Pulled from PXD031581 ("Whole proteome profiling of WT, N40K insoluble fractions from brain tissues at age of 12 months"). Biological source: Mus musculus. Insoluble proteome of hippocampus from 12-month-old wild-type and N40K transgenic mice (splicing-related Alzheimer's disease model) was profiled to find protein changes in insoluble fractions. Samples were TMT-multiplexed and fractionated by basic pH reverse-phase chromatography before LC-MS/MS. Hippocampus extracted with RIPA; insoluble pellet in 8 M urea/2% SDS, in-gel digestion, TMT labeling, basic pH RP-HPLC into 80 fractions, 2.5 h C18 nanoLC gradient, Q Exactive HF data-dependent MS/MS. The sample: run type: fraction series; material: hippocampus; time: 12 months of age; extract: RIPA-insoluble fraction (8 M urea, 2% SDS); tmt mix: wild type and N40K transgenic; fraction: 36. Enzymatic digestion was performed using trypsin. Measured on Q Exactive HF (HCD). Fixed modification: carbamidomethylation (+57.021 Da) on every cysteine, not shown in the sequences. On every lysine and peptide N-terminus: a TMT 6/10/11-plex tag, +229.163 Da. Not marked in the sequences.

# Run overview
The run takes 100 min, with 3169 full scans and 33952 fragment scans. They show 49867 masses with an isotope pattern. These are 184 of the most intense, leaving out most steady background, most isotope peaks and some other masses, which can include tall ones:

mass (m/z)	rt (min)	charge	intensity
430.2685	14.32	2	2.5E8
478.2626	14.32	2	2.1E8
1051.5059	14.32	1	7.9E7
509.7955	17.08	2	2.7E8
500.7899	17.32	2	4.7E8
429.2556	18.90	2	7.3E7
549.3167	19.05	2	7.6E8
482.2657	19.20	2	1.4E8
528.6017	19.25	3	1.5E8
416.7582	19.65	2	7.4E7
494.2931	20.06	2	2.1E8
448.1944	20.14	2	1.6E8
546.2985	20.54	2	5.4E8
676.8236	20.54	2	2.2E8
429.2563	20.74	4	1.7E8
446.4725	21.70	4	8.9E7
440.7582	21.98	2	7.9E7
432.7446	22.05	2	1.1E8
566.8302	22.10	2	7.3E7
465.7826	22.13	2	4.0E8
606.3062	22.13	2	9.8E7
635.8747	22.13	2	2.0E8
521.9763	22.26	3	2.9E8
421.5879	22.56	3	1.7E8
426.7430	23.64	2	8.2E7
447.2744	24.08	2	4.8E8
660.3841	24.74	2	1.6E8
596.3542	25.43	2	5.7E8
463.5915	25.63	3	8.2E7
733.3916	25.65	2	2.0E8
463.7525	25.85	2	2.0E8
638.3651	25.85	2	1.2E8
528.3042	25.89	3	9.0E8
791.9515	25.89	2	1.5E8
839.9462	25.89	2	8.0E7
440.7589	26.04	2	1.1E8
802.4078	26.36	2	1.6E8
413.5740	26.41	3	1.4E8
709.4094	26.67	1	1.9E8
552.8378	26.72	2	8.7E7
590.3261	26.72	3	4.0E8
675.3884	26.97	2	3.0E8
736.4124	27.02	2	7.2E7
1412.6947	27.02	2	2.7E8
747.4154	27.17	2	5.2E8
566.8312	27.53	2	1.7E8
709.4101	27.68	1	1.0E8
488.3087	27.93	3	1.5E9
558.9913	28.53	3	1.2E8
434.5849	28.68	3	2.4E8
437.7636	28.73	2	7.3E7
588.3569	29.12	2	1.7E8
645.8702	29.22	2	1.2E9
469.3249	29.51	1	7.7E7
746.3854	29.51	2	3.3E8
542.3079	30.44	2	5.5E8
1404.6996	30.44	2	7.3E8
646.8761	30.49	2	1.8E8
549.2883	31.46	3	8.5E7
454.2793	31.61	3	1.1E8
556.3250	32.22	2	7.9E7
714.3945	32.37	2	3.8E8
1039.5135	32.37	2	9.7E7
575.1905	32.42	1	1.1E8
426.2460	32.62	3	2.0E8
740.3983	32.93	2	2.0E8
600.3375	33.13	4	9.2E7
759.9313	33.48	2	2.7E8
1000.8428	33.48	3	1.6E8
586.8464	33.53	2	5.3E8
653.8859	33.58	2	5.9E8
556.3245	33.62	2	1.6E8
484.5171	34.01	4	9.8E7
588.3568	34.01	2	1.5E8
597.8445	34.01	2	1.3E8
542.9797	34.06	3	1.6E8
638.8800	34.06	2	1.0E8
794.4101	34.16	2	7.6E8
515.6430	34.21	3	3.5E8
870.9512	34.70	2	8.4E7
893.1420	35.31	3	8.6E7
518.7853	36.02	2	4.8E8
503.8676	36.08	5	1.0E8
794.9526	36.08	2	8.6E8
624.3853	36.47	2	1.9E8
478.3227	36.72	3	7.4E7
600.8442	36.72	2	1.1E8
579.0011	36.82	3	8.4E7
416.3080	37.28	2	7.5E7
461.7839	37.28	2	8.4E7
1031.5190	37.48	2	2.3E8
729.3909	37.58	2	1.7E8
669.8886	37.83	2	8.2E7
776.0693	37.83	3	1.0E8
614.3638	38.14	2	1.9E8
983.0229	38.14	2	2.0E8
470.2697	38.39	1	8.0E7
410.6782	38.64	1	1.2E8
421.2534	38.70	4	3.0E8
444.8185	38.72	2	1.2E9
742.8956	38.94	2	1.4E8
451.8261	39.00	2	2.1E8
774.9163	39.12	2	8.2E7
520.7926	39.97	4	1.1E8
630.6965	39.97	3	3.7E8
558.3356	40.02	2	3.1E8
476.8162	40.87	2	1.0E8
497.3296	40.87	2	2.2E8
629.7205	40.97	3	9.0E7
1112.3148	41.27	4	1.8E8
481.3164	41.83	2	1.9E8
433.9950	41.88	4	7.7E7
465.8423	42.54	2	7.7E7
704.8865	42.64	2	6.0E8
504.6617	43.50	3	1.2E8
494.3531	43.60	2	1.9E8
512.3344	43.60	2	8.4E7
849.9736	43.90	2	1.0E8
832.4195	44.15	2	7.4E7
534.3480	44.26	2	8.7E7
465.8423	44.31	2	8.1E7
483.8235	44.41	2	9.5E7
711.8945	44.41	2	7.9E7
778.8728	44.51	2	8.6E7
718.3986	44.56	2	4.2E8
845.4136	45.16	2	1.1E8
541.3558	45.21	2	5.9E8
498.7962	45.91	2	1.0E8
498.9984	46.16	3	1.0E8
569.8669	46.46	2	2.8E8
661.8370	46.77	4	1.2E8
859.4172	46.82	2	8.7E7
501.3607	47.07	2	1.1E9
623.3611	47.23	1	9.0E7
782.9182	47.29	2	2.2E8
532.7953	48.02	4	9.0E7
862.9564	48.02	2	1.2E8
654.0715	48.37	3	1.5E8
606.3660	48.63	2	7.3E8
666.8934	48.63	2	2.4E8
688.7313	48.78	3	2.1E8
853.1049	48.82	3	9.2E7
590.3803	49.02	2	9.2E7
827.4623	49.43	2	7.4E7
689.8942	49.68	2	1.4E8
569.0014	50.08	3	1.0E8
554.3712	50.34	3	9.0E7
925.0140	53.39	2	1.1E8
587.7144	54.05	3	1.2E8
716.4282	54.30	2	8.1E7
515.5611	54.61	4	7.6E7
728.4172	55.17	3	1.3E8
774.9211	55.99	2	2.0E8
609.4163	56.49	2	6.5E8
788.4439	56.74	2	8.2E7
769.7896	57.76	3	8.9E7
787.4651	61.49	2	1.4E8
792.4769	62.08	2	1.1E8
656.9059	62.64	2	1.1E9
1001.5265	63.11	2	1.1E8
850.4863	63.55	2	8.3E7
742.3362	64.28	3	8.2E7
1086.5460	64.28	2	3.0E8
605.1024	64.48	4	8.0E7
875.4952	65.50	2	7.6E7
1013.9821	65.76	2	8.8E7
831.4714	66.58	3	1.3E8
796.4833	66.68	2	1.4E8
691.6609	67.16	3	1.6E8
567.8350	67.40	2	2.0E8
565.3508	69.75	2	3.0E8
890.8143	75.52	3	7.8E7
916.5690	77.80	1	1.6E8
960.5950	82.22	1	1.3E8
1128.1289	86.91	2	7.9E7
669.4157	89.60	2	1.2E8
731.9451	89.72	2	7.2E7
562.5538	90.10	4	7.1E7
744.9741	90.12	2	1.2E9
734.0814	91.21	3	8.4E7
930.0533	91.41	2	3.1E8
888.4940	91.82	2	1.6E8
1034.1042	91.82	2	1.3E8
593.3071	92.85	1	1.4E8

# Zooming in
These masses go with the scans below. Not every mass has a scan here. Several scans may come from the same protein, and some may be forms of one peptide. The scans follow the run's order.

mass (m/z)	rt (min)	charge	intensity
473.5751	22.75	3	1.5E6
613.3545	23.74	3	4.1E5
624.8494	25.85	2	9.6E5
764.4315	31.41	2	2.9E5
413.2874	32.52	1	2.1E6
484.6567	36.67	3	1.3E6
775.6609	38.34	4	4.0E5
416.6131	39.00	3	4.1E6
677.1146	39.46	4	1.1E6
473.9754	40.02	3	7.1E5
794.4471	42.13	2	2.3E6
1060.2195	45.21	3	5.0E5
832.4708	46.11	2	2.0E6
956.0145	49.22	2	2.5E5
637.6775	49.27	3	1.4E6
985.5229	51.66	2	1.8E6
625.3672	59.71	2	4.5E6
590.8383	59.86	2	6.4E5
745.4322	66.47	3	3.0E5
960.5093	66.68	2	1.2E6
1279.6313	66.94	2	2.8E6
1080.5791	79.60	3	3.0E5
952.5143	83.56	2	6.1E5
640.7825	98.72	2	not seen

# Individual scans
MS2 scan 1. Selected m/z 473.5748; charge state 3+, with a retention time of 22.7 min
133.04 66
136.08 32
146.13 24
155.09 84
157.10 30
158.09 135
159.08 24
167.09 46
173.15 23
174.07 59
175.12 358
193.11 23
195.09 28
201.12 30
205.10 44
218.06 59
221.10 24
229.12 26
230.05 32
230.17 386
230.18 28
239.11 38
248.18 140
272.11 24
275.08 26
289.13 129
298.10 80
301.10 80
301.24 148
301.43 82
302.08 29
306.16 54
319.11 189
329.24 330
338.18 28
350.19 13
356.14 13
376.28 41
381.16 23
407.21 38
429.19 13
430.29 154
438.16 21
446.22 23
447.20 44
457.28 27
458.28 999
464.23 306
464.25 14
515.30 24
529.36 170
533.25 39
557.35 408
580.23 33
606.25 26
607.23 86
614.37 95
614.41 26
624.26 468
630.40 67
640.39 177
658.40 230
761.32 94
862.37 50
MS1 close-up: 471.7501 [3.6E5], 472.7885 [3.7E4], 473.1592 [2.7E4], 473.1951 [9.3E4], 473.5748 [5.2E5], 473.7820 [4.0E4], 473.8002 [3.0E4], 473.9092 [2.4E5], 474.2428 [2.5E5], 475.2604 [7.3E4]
Likeliest peptide: VEVTHCGTMR (very strong)
Source protein: Protein argonaute-3 (Ago3, Q8CJF9)
Peak assignments: 133.04 imm(C(cam)), 158.09 y1-NH3, 159.08 internal-GT, 175.12 y1, 201.12 internal-VT, 218.06 internal-CG, 221.10 internal-TH-H2O, 229.12 internal-EV, 230.17 tag ion, 239.11 internal-TH, 289.13 y2-NH3, 298.10 internal-HC, 301.10 internal-CGT-H2O, 301.24 a1, 306.16 y2, 319.11 internal-CGT, 329.24 b1, 338.18 internal-VTH, 381.16 y6++, 407.21 y3, 430.29 a2, 446.22 y4-H2O, 447.20 y4-NH3, 458.28 b2, 464.23 y4, 529.36 a3, 557.35 b3, 606.25 y5-H2O, 607.23 y5-NH3, 624.26 y5, 630.40 a4, 640.39 b4-H2O, 658.40 b4, 761.32 y6, 862.37 y7

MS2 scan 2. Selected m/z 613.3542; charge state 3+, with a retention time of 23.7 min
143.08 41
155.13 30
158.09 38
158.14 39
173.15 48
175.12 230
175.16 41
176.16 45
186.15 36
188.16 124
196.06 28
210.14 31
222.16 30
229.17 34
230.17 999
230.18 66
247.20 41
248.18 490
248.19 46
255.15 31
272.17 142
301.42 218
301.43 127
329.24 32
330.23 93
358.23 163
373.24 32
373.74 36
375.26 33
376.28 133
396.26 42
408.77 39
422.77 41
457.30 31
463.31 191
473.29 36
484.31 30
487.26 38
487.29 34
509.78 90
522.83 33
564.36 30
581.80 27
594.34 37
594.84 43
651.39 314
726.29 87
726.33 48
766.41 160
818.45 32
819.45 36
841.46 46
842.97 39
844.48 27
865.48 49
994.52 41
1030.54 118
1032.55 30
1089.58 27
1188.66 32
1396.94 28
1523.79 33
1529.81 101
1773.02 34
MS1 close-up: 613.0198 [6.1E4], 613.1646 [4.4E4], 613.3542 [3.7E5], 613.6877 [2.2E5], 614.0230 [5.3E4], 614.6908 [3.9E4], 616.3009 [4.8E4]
Likeliest peptide: QKEEVDSTSK (very strong)
Source protein: PHD finger protein 3 (Phf3, B2RQG2)
Peak assignments: 230.17 tag ion, 330.23 a1, 358.23 b1, 376.28 y1, 422.77 b3++, 463.31 y2, 487.29 b4++, 564.36 y3, 594.34 b6++, 594.84 b6++ 13C, 651.39 y4, 766.41 y5, 865.48 y6, 994.52 y7

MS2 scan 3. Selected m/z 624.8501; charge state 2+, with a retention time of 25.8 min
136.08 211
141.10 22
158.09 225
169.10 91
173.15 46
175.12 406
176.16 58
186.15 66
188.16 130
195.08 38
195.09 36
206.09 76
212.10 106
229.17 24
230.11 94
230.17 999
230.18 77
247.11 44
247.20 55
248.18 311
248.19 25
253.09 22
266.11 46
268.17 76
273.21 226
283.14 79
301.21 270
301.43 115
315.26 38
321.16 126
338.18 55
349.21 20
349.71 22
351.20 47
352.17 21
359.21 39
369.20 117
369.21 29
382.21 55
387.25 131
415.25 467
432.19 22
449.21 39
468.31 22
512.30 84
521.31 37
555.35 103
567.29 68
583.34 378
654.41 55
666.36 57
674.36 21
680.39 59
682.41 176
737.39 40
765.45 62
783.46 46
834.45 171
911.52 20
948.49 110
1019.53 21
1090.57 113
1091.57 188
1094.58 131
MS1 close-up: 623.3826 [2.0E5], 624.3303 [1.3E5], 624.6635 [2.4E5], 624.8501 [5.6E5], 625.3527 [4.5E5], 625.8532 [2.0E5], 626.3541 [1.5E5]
Likeliest peptide: ANPAVTQYR (very strong)
Source protein: Kin of IRRE-like protein 3 (Kirrel3, Q8BR86)
Peak assignments: 136.08 imm(Y), 141.10 internal-PA-CO, 158.09 y1-NH3, 169.10 internal-PA, 175.12 y1, 212.10 internal-NP, 230.11 internal-TQ, 230.17 tag ion, 268.17 internal-PAV, 273.21 a1, 283.14 internal-NPA, 301.21 b1, 321.16 y2-NH3, 338.18 y2, 369.20 y6++, 369.21 internal-PAVT, 382.21 internal-NPAV, 387.25 a2, 415.25 b2, 449.21 y3-NH3, 512.30 b3, 555.35 a4, 567.29 y4, 583.34 b4, 654.41 a5, 666.36 y5, 682.41 b5, 737.39 y6, 765.45 b6-H2O, 783.46 b6, 834.45 y7, 911.52 b7, 948.49 y8

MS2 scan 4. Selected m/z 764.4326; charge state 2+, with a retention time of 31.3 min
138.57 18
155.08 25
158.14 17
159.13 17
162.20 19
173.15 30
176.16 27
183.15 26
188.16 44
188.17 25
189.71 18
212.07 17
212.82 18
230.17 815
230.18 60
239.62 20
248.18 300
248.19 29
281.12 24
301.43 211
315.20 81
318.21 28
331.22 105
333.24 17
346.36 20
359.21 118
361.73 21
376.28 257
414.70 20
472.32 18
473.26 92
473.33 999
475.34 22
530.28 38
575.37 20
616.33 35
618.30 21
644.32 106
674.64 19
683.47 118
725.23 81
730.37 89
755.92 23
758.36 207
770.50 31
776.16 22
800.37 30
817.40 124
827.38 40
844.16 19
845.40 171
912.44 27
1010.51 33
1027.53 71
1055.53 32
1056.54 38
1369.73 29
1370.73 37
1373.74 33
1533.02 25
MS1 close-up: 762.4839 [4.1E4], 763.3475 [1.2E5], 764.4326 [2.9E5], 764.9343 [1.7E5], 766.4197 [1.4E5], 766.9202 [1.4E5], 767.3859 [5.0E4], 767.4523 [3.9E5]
Likeliest peptide: ENGNNSPLPK (very strong)
Source protein: Protein FAM117B (Fam117b, Q3U3E2)
Peak assignments: 230.17 tag ion, 331.22 a1, 359.21 b1, 376.28 y1, 473.26 b2, 473.33 y2, 530.28 b3, 616.33 a4, 644.32 b4, 683.47 y4, 730.37 a5, 755.92 prec-NH3++, 758.36 b5, 770.50 y5, 817.40 a6, 827.38 b6-H2O, 845.40 b6, 1027.53 a8, 1055.53 b8, 1056.54 b8 13C

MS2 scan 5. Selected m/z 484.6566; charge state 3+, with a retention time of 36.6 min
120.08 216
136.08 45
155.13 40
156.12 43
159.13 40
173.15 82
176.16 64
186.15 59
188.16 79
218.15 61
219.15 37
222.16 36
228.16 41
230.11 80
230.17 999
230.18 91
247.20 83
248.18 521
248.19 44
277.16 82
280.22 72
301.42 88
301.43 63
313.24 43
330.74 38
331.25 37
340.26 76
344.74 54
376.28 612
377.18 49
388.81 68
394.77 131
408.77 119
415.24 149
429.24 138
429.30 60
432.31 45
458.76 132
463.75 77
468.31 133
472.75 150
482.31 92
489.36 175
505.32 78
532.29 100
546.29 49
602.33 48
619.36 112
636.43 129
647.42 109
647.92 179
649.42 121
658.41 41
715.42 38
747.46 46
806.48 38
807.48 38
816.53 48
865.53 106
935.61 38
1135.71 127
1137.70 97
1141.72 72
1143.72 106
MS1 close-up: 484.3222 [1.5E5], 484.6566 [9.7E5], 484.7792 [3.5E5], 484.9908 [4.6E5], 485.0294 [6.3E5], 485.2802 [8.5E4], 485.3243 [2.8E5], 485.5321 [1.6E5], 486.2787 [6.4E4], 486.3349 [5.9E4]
Likeliest peptide: KAASFLK (strong)
Source protein: Serine/threonine-protein kinase RIO3 (Riok3, Q9DBU3)
Peak assignments: 120.08 imm(F), 230.11 internal-AAS, 230.17 tag ion, 376.28 y1, 377.18 internal-AASF, 408.77 b4++, 482.31 b5++, 489.36 y2, 636.43 y3, 816.53 b4, 865.53 y6

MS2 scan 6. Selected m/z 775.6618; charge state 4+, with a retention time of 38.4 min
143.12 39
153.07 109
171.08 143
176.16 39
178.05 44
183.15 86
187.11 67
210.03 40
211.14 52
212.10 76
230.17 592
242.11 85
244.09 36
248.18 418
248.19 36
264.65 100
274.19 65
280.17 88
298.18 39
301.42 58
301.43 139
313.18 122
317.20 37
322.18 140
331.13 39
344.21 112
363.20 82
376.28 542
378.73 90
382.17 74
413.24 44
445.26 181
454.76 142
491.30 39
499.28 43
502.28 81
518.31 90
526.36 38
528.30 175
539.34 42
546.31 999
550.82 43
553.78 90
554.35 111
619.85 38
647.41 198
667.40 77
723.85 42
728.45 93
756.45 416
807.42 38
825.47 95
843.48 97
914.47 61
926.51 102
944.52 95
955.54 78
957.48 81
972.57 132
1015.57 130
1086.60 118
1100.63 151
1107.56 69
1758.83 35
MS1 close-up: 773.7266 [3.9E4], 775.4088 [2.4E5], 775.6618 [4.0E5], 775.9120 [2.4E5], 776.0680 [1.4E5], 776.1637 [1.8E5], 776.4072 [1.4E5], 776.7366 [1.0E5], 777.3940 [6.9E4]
Likeliest peptide: SQTPLSTAAVSSQDTASHGAPLDRN(+0.98)K isolated at M+1 (strong)
Source protein: Regulating synaptic membrane exocytosis protein 1 (Rims1, Q99NE5)
Peak assignments: 183.15 internal-PL-CO, 187.11 internal-VS, 211.14 internal-PL, 230.17 tag ion, 244.09 internal-QD, 280.17 internal-PLS-H2O, 298.18 internal-PLS, 317.20 b1, 331.13 internal-SQD, 376.28 y1, 413.24 y9+++, 445.26 b2, 491.30 y2, 518.31 a3, 528.30 b3-H2O, 546.31 b3, 550.82 y8++, 647.41 y3, 728.45 a5, 756.45 b5, 825.47 b6-H2O, 843.48 b6, 926.51 b7-H2O, 944.52 b7, 955.54 y6-NH3, 957.48 y16++, 972.57 y6, 1015.57 b8, 1086.60 b9, 1100.63 y8

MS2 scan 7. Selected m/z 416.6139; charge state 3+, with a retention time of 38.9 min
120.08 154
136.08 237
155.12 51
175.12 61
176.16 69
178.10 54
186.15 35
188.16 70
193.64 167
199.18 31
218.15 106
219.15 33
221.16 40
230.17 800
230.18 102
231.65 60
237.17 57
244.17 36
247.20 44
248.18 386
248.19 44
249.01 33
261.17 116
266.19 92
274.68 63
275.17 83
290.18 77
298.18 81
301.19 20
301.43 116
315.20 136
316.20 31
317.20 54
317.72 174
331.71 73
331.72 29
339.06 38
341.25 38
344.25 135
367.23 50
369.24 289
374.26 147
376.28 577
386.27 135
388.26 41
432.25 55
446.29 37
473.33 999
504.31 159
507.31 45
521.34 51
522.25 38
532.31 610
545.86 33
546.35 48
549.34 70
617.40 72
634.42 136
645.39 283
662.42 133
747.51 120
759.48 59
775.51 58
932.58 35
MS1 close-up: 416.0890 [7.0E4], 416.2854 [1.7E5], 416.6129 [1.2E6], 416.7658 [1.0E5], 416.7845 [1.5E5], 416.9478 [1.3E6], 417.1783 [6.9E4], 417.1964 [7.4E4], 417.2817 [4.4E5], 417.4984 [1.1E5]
Likeliest peptide: TFALLPK (moderate)
Source protein: Prrg1 protein (Prrg1, Q0P661), if the peptide is right
Peak assignments: 120.08 imm(F), 230.17 tag ion, 237.17 y2++, 376.28 y1, 473.33 y2

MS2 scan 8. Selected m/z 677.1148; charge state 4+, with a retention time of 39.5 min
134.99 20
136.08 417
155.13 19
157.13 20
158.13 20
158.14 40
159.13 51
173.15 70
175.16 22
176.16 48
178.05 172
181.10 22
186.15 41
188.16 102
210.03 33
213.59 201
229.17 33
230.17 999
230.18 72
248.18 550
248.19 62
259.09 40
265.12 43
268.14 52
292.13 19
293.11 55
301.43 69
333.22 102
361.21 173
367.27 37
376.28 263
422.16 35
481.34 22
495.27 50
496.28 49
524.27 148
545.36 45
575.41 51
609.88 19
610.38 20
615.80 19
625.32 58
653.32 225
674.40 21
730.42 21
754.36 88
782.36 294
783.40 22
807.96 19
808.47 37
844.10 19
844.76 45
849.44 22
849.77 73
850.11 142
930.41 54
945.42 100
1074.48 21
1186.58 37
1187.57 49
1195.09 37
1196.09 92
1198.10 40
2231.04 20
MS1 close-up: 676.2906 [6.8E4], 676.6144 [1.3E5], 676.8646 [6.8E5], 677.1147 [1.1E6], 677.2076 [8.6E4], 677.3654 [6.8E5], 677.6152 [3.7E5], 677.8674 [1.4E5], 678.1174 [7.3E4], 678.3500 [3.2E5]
Likeliest peptide: MYEEYQRQEEENIKK isolated at M+1 (strong)
Source protein: Neurobeachin (Nbea, Q9EPN1)
Peak assignments: 136.08 imm(Y), 230.17 tag ion, 333.22 a1, 361.21 b1, 367.27 y2++, 376.28 y1, 422.16 internal-YEE, 496.28 a2, 524.27 b2, 545.36 y5++, 609.88 y6++, 610.38 y6++ 13C, 625.32 a3, 653.32 b3, 674.40 y7++, 754.36 a4, 782.36 b4, 807.96 y9-NH3++, 808.47 y9-NH3++ 13C, 945.42 b5

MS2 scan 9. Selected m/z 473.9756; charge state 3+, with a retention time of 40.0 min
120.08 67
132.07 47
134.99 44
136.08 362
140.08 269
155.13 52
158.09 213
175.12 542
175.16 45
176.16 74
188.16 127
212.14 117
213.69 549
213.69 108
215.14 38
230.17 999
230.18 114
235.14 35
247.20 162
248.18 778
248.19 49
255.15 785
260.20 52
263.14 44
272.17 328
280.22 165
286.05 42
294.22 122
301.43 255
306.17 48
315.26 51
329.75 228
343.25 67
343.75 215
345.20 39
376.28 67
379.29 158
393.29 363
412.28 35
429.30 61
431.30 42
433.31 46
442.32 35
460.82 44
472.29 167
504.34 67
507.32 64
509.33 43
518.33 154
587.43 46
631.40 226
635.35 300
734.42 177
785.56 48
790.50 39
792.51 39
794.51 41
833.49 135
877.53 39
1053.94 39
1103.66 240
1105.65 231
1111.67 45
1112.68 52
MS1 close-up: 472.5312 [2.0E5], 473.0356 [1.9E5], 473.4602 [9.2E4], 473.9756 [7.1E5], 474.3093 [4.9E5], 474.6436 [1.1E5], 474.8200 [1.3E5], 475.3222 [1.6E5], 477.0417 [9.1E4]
Likeliest peptide: KVVYSLPR (very strong)
Source protein: Neurobeachin (Nbea, Q9EPN1)
Peak assignments: 136.08 imm(Y), 158.09 y1-NH3, 175.12 y1, 230.17 tag ion, 255.15 y2-NH3, 272.17 y2, 294.22 b1++, 343.75 b2++, 393.29 b3++, 472.29 y4, 509.33 b5-H2O++, 518.33 b5++, 587.43 b1, 635.35 y5, 734.42 y6, 785.56 b3, 833.49 y7

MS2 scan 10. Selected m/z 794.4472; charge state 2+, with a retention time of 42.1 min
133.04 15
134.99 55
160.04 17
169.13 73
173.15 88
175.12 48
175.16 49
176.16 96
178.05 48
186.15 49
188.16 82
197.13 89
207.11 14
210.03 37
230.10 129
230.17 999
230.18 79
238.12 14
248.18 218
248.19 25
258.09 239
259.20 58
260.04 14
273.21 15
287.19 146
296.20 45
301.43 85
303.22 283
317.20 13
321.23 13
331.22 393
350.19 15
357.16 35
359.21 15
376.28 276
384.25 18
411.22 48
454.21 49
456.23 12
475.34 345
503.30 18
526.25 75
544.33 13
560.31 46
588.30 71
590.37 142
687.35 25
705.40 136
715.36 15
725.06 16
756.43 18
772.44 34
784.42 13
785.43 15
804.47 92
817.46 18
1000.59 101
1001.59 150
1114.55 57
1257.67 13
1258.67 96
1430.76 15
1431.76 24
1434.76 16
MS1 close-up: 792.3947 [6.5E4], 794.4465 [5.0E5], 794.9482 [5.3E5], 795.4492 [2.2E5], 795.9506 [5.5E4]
Likeliest peptide: TPCPVVDDVK (very strong)
Source protein: Astrotactin-1 (Astn1, Q61137)
Peak assignments: 133.04 imm(C(cam)), 230.17 tag ion, 296.20 internal-PVV, 303.22 a1, 331.22 b1, 357.16 internal-CPV, 376.28 y1, 411.22 internal-PVVD, 454.21 internal-PCPV, 456.23 internal-CPVV, 475.34 y2, 526.25 internal-PVVDD, 560.31 a3, 588.30 b3, 590.37 y3, 705.40 y4, 756.43 a5, 784.42 b5, 804.47 y5, 1000.59 y7, 1257.67 y9

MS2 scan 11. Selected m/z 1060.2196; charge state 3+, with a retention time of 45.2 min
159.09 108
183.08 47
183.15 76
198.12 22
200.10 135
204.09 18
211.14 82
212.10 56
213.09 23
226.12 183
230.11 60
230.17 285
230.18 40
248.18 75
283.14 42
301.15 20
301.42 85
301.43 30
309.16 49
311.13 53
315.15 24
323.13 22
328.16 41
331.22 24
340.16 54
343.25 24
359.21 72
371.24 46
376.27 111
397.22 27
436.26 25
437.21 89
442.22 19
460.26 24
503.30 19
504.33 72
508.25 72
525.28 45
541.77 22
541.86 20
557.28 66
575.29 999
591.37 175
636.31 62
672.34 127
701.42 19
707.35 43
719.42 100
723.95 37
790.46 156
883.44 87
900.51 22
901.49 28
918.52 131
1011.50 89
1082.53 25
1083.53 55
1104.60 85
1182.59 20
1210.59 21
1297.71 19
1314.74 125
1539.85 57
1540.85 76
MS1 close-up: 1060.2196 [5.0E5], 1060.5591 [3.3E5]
Likeliest peptide: ETDPPNQAQAQTQPQPLWQAQSQK isolated at M+1 (very strong)
Source protein: CDKN1A interacting zinc finger protein 1 (Ciz1, Q8VEH2)
Peak assignments: 159.09 imm(W), 183.15 internal-PL-CO, 198.12 internal-QP-CO, 200.10 internal-QA, 211.14 internal-PL, 212.10 internal-PN, 213.09 internal-DP, 226.12 internal-QP, 230.11 internal-QT, 230.17 tag ion, 283.14 internal-AQT-H2O, 301.15 internal-AQT, 309.16 internal-PPN, 315.15 internal-WQ, 328.16 internal-QAQ, 331.22 a1, 340.16 internal-PNQ, 359.21 b1, 376.27 y1, 397.22 internal-PLW, 436.26 internal-PQPL, 437.21 internal-PPNQ, 460.26 b2, 504.33 y2, 508.25 internal-PPNQA, 525.28 internal-QPLW, 557.28 b3-H2O, 575.29 b3, 591.37 y3, 636.31 internal-PPNQAQ, 672.34 b4, 701.42 y4-H2O, 719.42 y4, 790.46 y5, 883.44 b6, 900.51 y6-H2O, 901.49 y6-NH3, 918.52 y6, 1011.50 b7, 1082.53 b8, 1083.53 b8 13C, 1104.60 y7, 1182.59 a9, 1210.59 b9, 1297.71 y9-NH3, 1314.74 y9, 1539.85 y11, 1540.85 y11 13C

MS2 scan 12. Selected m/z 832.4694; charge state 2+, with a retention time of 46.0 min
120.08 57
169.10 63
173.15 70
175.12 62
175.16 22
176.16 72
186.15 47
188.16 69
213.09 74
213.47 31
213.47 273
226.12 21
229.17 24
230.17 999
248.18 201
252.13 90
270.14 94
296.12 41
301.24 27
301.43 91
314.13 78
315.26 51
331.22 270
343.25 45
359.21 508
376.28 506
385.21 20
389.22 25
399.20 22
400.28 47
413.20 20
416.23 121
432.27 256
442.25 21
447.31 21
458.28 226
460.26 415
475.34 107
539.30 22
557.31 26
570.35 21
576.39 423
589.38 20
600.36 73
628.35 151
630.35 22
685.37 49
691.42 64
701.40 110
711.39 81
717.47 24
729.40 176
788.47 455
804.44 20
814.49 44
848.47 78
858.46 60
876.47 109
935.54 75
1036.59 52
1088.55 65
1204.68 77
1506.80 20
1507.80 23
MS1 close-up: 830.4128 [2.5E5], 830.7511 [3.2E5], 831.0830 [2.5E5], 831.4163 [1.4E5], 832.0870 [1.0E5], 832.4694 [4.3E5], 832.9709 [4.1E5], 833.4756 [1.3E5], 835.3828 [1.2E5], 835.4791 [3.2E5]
Likeliest peptide: ETPATFPDTVK (very strong)
Source protein: Neurobeachin (Nbea, Q9EPN1)
Peak assignments: 120.08 imm(F), 169.10 internal-PA, 213.09 internal-PD, 230.17 tag ion, 252.13 internal-TPA-H2O, 270.14 internal-TPA, 296.12 internal-PDT-H2O, 314.13 internal-PDT, 331.22 a1, 359.21 b1, 376.28 y1, 413.20 internal-PDTV, 432.27 a2, 442.25 b2-H2O, 460.26 b2, 475.34 y2, 539.30 b3-H2O, 557.31 b3, 576.39 y3, 600.36 a4, 628.35 b4, 691.42 y4, 701.40 a5, 711.39 b5-H2O, 729.40 b5, 788.47 y5, 848.47 a6, 858.46 b6-H2O, 876.47 b6, 935.54 y6, 1036.59 y7, 1088.55 b8, 1204.68 y9

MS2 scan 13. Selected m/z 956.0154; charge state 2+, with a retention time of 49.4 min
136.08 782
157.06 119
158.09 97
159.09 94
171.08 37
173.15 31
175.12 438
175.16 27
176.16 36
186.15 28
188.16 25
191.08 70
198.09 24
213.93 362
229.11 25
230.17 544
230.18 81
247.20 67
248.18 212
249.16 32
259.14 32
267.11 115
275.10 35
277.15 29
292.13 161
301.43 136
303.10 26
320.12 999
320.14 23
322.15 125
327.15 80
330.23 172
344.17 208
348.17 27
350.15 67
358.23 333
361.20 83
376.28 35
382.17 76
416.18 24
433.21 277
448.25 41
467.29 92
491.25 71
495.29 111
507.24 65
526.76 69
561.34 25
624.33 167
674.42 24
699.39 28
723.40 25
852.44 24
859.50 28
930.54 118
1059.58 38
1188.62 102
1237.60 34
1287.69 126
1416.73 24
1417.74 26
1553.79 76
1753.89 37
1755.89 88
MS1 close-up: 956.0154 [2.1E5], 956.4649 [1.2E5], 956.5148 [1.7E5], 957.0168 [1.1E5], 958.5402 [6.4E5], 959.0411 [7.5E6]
Likeliest peptide: QHEVEEAANILTATR (very strong)
Source protein: Arf-GAP with coiled-coil, ANK repeat and PH domain-containing protein 2 (Acap2, Q6ZQK5)
Peak assignments: 158.09 y1-NH3, 175.12 y1, 230.17 tag ion, 259.14 y2-NH3, 330.23 a1, 358.23 b1, 448.25 y4, 467.29 a2, 495.29 b2, 526.76 b7++, 561.34 y5, 624.33 b3, 674.42 y6, 723.40 b4, 852.44 b5, 859.50 y8, 930.54 y9, 1059.58 y10, 1188.62 y11, 1237.60 b9, 1287.69 y12, 1416.73 y13, 1417.74 y13 13C, 1553.79 y14

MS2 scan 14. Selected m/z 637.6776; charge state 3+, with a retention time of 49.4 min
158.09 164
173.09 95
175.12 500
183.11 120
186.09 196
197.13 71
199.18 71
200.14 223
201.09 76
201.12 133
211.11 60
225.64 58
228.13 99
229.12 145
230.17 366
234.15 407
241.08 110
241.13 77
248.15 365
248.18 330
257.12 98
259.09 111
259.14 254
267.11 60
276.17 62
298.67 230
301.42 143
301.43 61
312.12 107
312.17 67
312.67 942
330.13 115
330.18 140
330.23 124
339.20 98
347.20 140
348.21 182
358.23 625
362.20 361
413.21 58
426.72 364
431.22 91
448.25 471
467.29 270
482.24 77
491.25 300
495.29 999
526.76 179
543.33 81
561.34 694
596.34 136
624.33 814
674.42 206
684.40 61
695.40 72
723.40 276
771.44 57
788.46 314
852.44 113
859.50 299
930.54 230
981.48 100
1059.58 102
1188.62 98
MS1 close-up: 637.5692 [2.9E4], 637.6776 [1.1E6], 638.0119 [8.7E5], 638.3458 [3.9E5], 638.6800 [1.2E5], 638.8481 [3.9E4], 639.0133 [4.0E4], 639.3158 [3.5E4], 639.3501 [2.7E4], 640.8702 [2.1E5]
Same neutral mass as scan 13, in a different charge state and at about the same time. Recurring here: scan 13's y1, y4, y5, y6, y8, y9, y10 and y11.
Likeliest peptide: QHEVEEAANILTATR (very strong)
Source protein: Arf-GAP with coiled-coil, ANK repeat and PH domain-containing protein 2 (Acap2, Q6ZQK5)
Peak assignments: 158.09 y1-NH3, 173.09 internal-TA, 175.12 y1, 186.09 internal-AN, 200.14 internal-NI-CO, 201.09 internal-EA, 201.12 internal-EV-CO, 211.11 internal-EV-H2O, 228.13 internal-NI, 229.12 internal-EV, 230.17 tag ion, 241.08 internal-EE-H2O, 248.15 b2++, 257.12 internal-AAN, 259.09 internal-EE, 259.14 y2-NH3, 267.11 internal-HE, 276.17 y2, 312.12 internal-EEA-H2O, 312.67 b3++, 330.13 internal-EEA, 330.18 y3-NH3, 330.23 a1, 347.20 y3, 358.23 b1, 362.20 b4++, 426.72 b5++, 431.22 y4-NH3, 448.25 y4, 467.29 a2, 482.24 b6-H2O++, 491.25 b6++, 495.29 b2, 526.76 b7++, 543.33 y5-H2O, 561.34 y5, 596.34 a3, 624.33 b3, 674.42 y6, 695.40 a4, 723.40 b4, 771.44 y7-NH3, 788.46 y7, 852.44 b5, 859.50 y8, 930.54 y9, 981.48 b6, 1059.58 y10, 1188.62 y11

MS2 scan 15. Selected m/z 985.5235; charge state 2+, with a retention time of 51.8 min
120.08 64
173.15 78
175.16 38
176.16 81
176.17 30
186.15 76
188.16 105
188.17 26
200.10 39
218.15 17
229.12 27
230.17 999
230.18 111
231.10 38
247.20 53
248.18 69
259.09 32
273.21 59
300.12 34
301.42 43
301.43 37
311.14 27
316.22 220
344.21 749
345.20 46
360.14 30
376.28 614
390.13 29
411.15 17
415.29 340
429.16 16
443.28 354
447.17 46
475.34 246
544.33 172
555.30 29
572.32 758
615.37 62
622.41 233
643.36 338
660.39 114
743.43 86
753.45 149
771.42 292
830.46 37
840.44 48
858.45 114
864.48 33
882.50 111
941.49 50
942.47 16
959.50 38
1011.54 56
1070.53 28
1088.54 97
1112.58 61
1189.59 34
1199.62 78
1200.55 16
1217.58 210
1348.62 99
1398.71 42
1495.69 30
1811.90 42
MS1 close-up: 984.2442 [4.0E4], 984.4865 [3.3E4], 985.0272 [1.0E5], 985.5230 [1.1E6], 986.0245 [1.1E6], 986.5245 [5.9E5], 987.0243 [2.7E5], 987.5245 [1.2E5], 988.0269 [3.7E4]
Likeliest peptide: NVEAQSTEEMFVK (very strong)
Source protein: Leukocyte surface antigen CD47 (Cd47, Q61735)
Peak assignments: 120.08 imm(F), 200.10 internal-AQ, 229.12 internal-VE, 230.17 tag ion, 231.10 internal-TE, 259.09 internal-EE, 316.22 a1, 344.21 b1, 360.14 internal-TEE, 376.28 y1, 390.13 internal-EEM, 415.29 a2, 443.28 b2, 447.17 internal-STEE, 475.34 y2, 544.33 a3, 555.30 b3-NH3, 572.32 b3, 615.37 a4, 622.41 y3, 643.36 b4, 743.43 a5, 753.45 y4, 771.42 b5, 830.46 a6, 840.44 b6-H2O, 858.45 b6, 864.48 y5-H2O, 882.50 y5, 941.49 b7-H2O, 942.47 b7-NH3, 959.50 b7, 1011.54 y6, 1070.53 b8-H2O, 1088.54 b8, 1112.58 y7, 1189.59 a9, 1199.62 y8, 1200.55 b9-NH3, 1217.58 b9, 1348.62 b10, 1398.71 y10, 1495.69 b11

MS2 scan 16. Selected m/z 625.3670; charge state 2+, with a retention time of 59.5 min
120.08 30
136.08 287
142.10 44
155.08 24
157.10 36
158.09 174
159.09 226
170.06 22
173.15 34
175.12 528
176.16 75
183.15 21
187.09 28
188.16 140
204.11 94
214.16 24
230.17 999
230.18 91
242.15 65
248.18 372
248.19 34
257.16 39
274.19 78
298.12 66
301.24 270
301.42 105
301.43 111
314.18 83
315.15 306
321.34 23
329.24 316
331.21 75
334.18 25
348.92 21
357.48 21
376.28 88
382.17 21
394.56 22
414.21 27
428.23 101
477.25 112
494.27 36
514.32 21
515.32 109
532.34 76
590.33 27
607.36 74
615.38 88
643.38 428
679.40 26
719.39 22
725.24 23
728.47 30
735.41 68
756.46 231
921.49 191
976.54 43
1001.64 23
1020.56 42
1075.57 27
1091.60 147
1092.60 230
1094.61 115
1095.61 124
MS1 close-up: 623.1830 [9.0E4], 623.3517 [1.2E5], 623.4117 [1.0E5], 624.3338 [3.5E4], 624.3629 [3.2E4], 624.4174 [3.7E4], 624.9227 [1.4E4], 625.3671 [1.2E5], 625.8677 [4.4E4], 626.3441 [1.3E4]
Likeliest peptide: VWQLYGVR (very strong)
Source protein: Matrix metalloproteinase-17 (Mmp17, Q9R0S3)
Peak assignments: 136.08 imm(Y), 157.10 internal-GV, 158.09 y1-NH3, 159.09 imm(W), 175.12 y1, 214.16 internal-QL-CO, 230.17 tag ion, 242.15 internal-QL, 257.16 y2-NH3, 274.19 y2, 301.24 a1, 314.18 y3-NH3, 315.15 internal-WQ, 329.24 b1, 331.21 y3, 334.18 internal-LYG, 428.23 internal-WQL, 477.25 y4-NH3, 494.27 y4, 515.32 b2, 590.33 y5-NH3, 607.36 y5, 615.38 a3, 643.38 b3, 728.47 a4, 735.41 y6, 756.46 b4, 921.49 y7, 976.54 b6

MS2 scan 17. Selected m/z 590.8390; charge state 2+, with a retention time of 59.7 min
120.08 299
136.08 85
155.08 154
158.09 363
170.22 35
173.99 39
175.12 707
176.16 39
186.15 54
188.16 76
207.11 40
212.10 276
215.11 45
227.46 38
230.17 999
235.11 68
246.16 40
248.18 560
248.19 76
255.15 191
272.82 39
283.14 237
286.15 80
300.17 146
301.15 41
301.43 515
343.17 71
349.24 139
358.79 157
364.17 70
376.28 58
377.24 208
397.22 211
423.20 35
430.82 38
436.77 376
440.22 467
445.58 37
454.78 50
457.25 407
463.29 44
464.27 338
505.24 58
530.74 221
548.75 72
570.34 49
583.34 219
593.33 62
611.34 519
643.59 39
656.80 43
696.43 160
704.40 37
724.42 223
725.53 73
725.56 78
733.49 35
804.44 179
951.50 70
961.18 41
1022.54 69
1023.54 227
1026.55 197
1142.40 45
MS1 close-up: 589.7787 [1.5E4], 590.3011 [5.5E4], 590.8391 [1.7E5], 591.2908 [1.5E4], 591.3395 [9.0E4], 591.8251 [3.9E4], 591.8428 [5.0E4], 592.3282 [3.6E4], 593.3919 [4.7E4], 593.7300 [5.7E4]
Likeliest peptide: FSFLPGGAR (very strong)
Source protein: FAD-linked sulfhydryl oxidase ALR (Gfer, P56213)
Peak assignments: 120.08 imm(F), 155.08 internal-PG, 158.09 y1-NH3, 175.12 y1, 207.11 internal-SF-CO, 212.10 internal-PGG, 230.17 tag ion, 235.11 internal-SF, 246.16 y2, 283.14 internal-PGGA, 286.15 y3-NH3, 343.17 y4-NH3, 349.24 a1, 377.24 b1, 440.22 y5-NH3, 457.25 y5, 464.27 b2, 570.34 y6, 583.34 a3, 593.33 b3-H2O, 611.34 b3, 696.43 a4, 724.42 b4, 804.44 y8

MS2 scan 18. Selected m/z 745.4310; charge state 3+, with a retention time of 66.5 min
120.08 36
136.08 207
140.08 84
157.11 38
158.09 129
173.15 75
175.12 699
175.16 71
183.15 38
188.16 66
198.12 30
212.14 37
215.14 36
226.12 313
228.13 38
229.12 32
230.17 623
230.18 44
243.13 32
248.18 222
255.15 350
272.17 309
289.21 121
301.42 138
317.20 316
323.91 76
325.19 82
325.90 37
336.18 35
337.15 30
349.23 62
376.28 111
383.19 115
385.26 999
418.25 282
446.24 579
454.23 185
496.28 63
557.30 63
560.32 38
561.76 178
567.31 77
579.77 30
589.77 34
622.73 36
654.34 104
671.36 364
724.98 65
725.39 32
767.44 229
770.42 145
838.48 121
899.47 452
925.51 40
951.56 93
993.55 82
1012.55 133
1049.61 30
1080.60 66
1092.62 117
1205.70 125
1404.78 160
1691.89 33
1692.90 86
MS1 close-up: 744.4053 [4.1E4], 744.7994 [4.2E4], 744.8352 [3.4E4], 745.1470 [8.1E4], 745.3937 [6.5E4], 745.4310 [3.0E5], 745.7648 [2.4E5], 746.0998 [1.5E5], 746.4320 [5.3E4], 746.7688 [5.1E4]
Likeliest peptide: SEPQVEIIVSRPIGDIPR (very strong)
Source protein: Regulating synaptic membrane exocytosis protein 1 (Rims1, Q99NE5)
Peak assignments: 157.11 y1-H2O, 158.09 y1-NH3, 175.12 y1, 198.12 internal-PQ-CO, 215.14 internal-EI-CO, 226.12 internal-PQ, 228.13 internal-QV, 229.12 internal-VE, 230.17 tag ion, 243.13 internal-EI, 255.15 y2-NH3, 272.17 y2, 289.21 a1, 317.20 b1, 325.19 internal-PQV, 383.19 internal-PIGD, 385.26 y3, 418.25 a2, 446.24 b2, 454.23 internal-EPQV, 496.28 internal-PIGDI, 557.30 y5, 567.31 internal-PQVEI, 671.36 b4, 767.44 y7, 770.42 b5, 899.47 b6, 925.51 b15++, 993.55 y9-NH3, 1012.55 b7, 1092.62 y10-NH3, 1205.70 y11-NH3

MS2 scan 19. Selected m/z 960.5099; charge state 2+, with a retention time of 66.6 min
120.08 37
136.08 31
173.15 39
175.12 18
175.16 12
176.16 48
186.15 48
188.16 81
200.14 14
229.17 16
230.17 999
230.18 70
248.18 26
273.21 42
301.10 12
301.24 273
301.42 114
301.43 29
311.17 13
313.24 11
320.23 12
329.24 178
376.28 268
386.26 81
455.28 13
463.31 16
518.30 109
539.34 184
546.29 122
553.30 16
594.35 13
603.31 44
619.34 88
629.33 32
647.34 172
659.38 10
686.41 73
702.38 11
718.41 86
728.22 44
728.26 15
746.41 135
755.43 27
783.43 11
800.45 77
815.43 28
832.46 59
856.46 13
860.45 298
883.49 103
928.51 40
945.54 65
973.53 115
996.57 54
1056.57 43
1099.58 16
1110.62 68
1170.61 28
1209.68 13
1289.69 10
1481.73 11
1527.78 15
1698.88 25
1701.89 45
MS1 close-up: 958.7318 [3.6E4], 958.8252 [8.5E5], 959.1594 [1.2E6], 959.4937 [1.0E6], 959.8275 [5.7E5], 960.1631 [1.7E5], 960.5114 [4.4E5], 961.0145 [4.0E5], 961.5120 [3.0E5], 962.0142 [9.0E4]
Likeliest peptide: VGCTVNLM(+15.99)NFYK (very strong)
Source protein: Dedicator of cytokinesis protein 3 (Dock3, Q8CIQ7)
Peak assignments: 120.08 imm(F), 136.08 imm(Y), 230.17 tag ion, 301.24 a1, 329.24 b1, 376.28 y1, 386.26 b2, 518.30 a3, 539.34 y2, 546.29 b3, 619.34 a4, 629.33 b4-H2O, 647.34 b4, 686.41 y3, 718.41 a5, 746.41 b5, 783.43 y4-NH3, 800.45 y4, 832.46 a6, 860.45 b6, 883.49 y5-CH4SO, 928.51 prec-CH4SO++, 945.54 a7, 973.53 b7, 996.57 y6-CH4SO, 1056.57 b8-CH4SO, 1110.62 y7-CH4SO, 1170.61 b9-CH4SO, 1209.68 y8-CH4SO, 1527.78 y11-CH4SO

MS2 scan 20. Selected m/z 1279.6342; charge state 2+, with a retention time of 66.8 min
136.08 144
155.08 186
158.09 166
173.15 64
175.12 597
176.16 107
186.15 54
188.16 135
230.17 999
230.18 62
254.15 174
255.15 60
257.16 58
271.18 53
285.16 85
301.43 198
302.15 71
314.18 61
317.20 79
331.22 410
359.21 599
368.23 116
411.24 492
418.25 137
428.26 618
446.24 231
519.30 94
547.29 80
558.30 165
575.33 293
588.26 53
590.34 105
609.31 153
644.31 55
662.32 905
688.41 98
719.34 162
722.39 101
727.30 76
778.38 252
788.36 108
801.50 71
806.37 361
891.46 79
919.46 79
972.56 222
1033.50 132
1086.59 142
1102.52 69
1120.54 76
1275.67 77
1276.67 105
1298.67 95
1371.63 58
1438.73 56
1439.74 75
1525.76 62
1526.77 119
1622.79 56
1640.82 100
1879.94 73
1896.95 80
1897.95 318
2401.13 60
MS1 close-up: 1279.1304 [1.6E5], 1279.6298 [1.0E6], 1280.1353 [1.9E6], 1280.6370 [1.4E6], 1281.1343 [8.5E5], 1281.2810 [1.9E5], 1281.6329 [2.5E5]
Likeliest peptide: ESTDGSINSYSSEGNLIFPGVR (very strong)
Source protein: Regulating synaptic membrane exocytosis protein 1 (Rims1, Q99NE5)
Peak assignments: 136.08 imm(Y), 155.08 internal-PG, 158.09 y1-NH3, 175.12 y1, 230.17 tag ion, 254.15 internal-PGV, 257.16 y2-NH3, 285.16 internal-GNL, 302.15 internal-FPG, 314.18 y3-NH3, 331.22 a1, 359.21 b1, 411.24 y4-NH3, 418.25 a2, 428.26 y4, 446.24 b2, 519.30 a3, 547.29 b3, 558.30 y5-NH3, 575.33 y5, 644.31 b4-H2O, 662.32 b4, 688.41 y6, 719.34 b5, 778.38 a6, 788.36 b6-H2O, 801.50 y7, 806.37 b6, 891.46 a7, 919.46 b7, 972.56 y9, 1033.50 b8, 1102.52 b9-H2O, 1120.54 b9, 1275.67 y12, 1276.67 y12 13C, 1438.73 y13, 1439.74 y13 13C, 1525.76 y14, 1622.79 y15-NH3, 1896.95 y18

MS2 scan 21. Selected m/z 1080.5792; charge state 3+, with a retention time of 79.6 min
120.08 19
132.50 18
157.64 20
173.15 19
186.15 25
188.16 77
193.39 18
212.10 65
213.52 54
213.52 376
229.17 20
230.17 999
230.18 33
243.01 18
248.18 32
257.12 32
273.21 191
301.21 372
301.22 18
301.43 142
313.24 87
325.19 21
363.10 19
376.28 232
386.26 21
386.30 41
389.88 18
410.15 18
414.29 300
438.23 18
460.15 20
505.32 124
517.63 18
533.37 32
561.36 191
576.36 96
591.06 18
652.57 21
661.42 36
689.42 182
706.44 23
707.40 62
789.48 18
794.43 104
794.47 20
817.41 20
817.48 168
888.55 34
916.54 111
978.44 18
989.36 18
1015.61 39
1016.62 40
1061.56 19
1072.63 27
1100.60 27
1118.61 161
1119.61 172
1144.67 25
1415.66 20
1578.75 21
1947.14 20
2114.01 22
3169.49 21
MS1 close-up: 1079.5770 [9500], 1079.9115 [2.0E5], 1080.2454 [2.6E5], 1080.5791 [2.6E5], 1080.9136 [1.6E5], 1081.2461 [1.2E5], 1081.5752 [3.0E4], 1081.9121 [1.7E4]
Likeliest peptide: ALFQQVVGACKPCSDPNLSMAEK isolated at M+2 (very strong)
Source protein: Dedicator of cytokinesis protein 3 (Dock3, Q8CIQ7)
Peak assignments: 120.08 imm(F), 212.10 internal-PN, 230.17 tag ion, 257.12 internal-QQ, 273.21 a1, 301.21 b1, 325.19 internal-PNL, 363.10 internal-CSD, 376.28 y1, 386.30 a2, 414.29 b2, 460.15 internal-PCSD, 505.32 y2, 533.37 a3, 561.36 b3, 576.36 y3, 661.42 a4, 689.42 b4, 707.40 y4, 789.48 a5, 794.43 y5, 817.48 b5, 888.55 a6, 916.54 b6, 1015.61 b7, 1016.62 b7 13C, 1072.63 b8, 1100.60 y8-H2O, 1118.61 y8, 1119.61 y8 13C

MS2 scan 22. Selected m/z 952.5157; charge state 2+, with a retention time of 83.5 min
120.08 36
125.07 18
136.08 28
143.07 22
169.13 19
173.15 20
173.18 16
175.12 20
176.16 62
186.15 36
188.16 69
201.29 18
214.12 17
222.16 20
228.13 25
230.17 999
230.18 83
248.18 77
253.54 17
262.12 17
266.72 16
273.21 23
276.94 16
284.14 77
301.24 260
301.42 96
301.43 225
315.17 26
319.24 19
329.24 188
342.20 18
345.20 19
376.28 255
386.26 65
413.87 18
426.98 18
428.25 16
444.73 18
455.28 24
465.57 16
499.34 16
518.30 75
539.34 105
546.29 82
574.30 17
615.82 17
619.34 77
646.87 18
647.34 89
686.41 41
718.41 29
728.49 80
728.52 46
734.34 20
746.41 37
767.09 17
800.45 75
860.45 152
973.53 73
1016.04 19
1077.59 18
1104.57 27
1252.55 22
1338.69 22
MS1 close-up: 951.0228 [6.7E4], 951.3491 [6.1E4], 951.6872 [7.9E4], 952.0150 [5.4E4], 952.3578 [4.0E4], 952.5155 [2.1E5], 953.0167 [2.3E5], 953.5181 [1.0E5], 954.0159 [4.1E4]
Compared with scan 19, this peptide measures about 15.99 Da lighter. Shared peaks include that scan's b4, b5, b6, b7, y1, y2, y3 and y4.
Likeliest peptide: VGCTVNLMNFYK (very strong)
Source protein: Dedicator of cytokinesis protein 3 (Dock3, Q8CIQ7)
Peak assignments: 120.08 imm(F), 136.08 imm(Y), 230.17 tag ion, 301.24 a1, 315.17 internal-TVN, 329.24 b1, 376.28 y1, 386.26 b2, 428.25 internal-TVNL, 518.30 a3, 539.34 y2, 546.29 b3, 619.34 a4, 647.34 b4, 686.41 y3, 718.41 a5, 746.41 b5, 800.45 y4, 860.45 b6, 973.53 b7, 1104.57 b8

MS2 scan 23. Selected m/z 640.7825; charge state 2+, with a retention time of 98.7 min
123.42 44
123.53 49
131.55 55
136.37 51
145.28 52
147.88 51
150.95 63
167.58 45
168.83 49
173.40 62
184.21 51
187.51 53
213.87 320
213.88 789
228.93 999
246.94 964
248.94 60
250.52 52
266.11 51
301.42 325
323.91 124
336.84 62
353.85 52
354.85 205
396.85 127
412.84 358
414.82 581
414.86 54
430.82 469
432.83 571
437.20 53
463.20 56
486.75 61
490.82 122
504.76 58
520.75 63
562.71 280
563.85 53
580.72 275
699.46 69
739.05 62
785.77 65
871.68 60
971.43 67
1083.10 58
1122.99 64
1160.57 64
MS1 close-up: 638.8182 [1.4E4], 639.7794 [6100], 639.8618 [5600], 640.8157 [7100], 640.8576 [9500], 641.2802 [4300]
Likeliest peptide: unassigned

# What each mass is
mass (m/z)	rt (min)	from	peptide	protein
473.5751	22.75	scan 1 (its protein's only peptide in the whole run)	VEVTHCGTMR	Ago3 (rests on one peptide)
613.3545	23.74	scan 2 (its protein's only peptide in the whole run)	QKEEVDSTSK	Phf3 (rests on one peptide)
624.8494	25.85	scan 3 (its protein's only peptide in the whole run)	ANPAVTQYR	Kirrel3 (rests on one peptide)
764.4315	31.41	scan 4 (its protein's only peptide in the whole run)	ENGNNSPLPK	Fam117b (rests on one peptide)
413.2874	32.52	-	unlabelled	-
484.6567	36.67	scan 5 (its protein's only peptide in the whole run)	KAASFLK	Riok3 (rests on one peptide)
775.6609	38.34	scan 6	SQTPLSTAAVSSQDTASHGAPLDRN(+0.98)K isolated at M+1	Rims1
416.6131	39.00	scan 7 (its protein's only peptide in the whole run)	TFALLPK (uncertain)	Prrg1, if the peptide is right (rests on one peptide)
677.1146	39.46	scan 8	MYEEYQRQEEENIKK isolated at M+1	Nbea
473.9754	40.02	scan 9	KVVYSLPR	Nbea
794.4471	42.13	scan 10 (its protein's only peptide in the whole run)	TPCPVVDDVK	Astn1 (rests on one peptide)
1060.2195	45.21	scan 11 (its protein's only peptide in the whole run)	ETDPPNQAQAQTQPQPLWQAQSQK isolated at M+1	Ciz1 (rests on one peptide)
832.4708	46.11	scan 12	ETPATFPDTVK	Nbea
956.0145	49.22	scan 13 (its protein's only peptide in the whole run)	QHEVEEAANILTATR	Acap2 (rests on one peptide)
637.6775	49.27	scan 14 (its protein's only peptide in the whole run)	QHEVEEAANILTATR	Acap2 (rests on one peptide)
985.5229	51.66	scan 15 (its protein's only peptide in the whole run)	NVEAQSTEEMFVK	Cd47 (rests on one peptide)
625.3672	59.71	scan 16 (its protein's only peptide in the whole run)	VWQLYGVR	Mmp17 (rests on one peptide)
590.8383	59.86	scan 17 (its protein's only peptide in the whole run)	FSFLPGGAR	Gfer (rests on one peptide)
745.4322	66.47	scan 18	SEPQVEIIVSRPIGDIPR	Rims1
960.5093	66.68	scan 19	VGCTVNLM(+15.99)NFYK	Dock3
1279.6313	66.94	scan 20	ESTDGSINSYSSEGNLIFPGVR	Rims1
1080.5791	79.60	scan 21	ALFQQVVGACKPCSDPNLSMAEK isolated at M+2	Dock3
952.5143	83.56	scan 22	VGCTVNLMNFYK	Dock3
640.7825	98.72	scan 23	unlabelled	-

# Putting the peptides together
- Scans 6, 18 and 20: 3 peptides of Regulating synaptic membrane exocytosis protein 1 (Rims1, Q99NE5). These scans cover residues 241-266, 516-533 and 1259-1280 of its 1463 residues.
- Scans 8, 9 and 12: 3 peptides of Neurobeachin (Nbea, Q9EPN1). These scans cover residues 951-965, 1633-1643 and 2239-2246 of its 2936 residues.
- Scans 19, 21 and 22: 2 peptides of Dedicator of cytokinesis protein 3 (Dock3, Q8CIQ7). These scans cover residues 1214-1225 and 1808-1830 of its 2027 residues.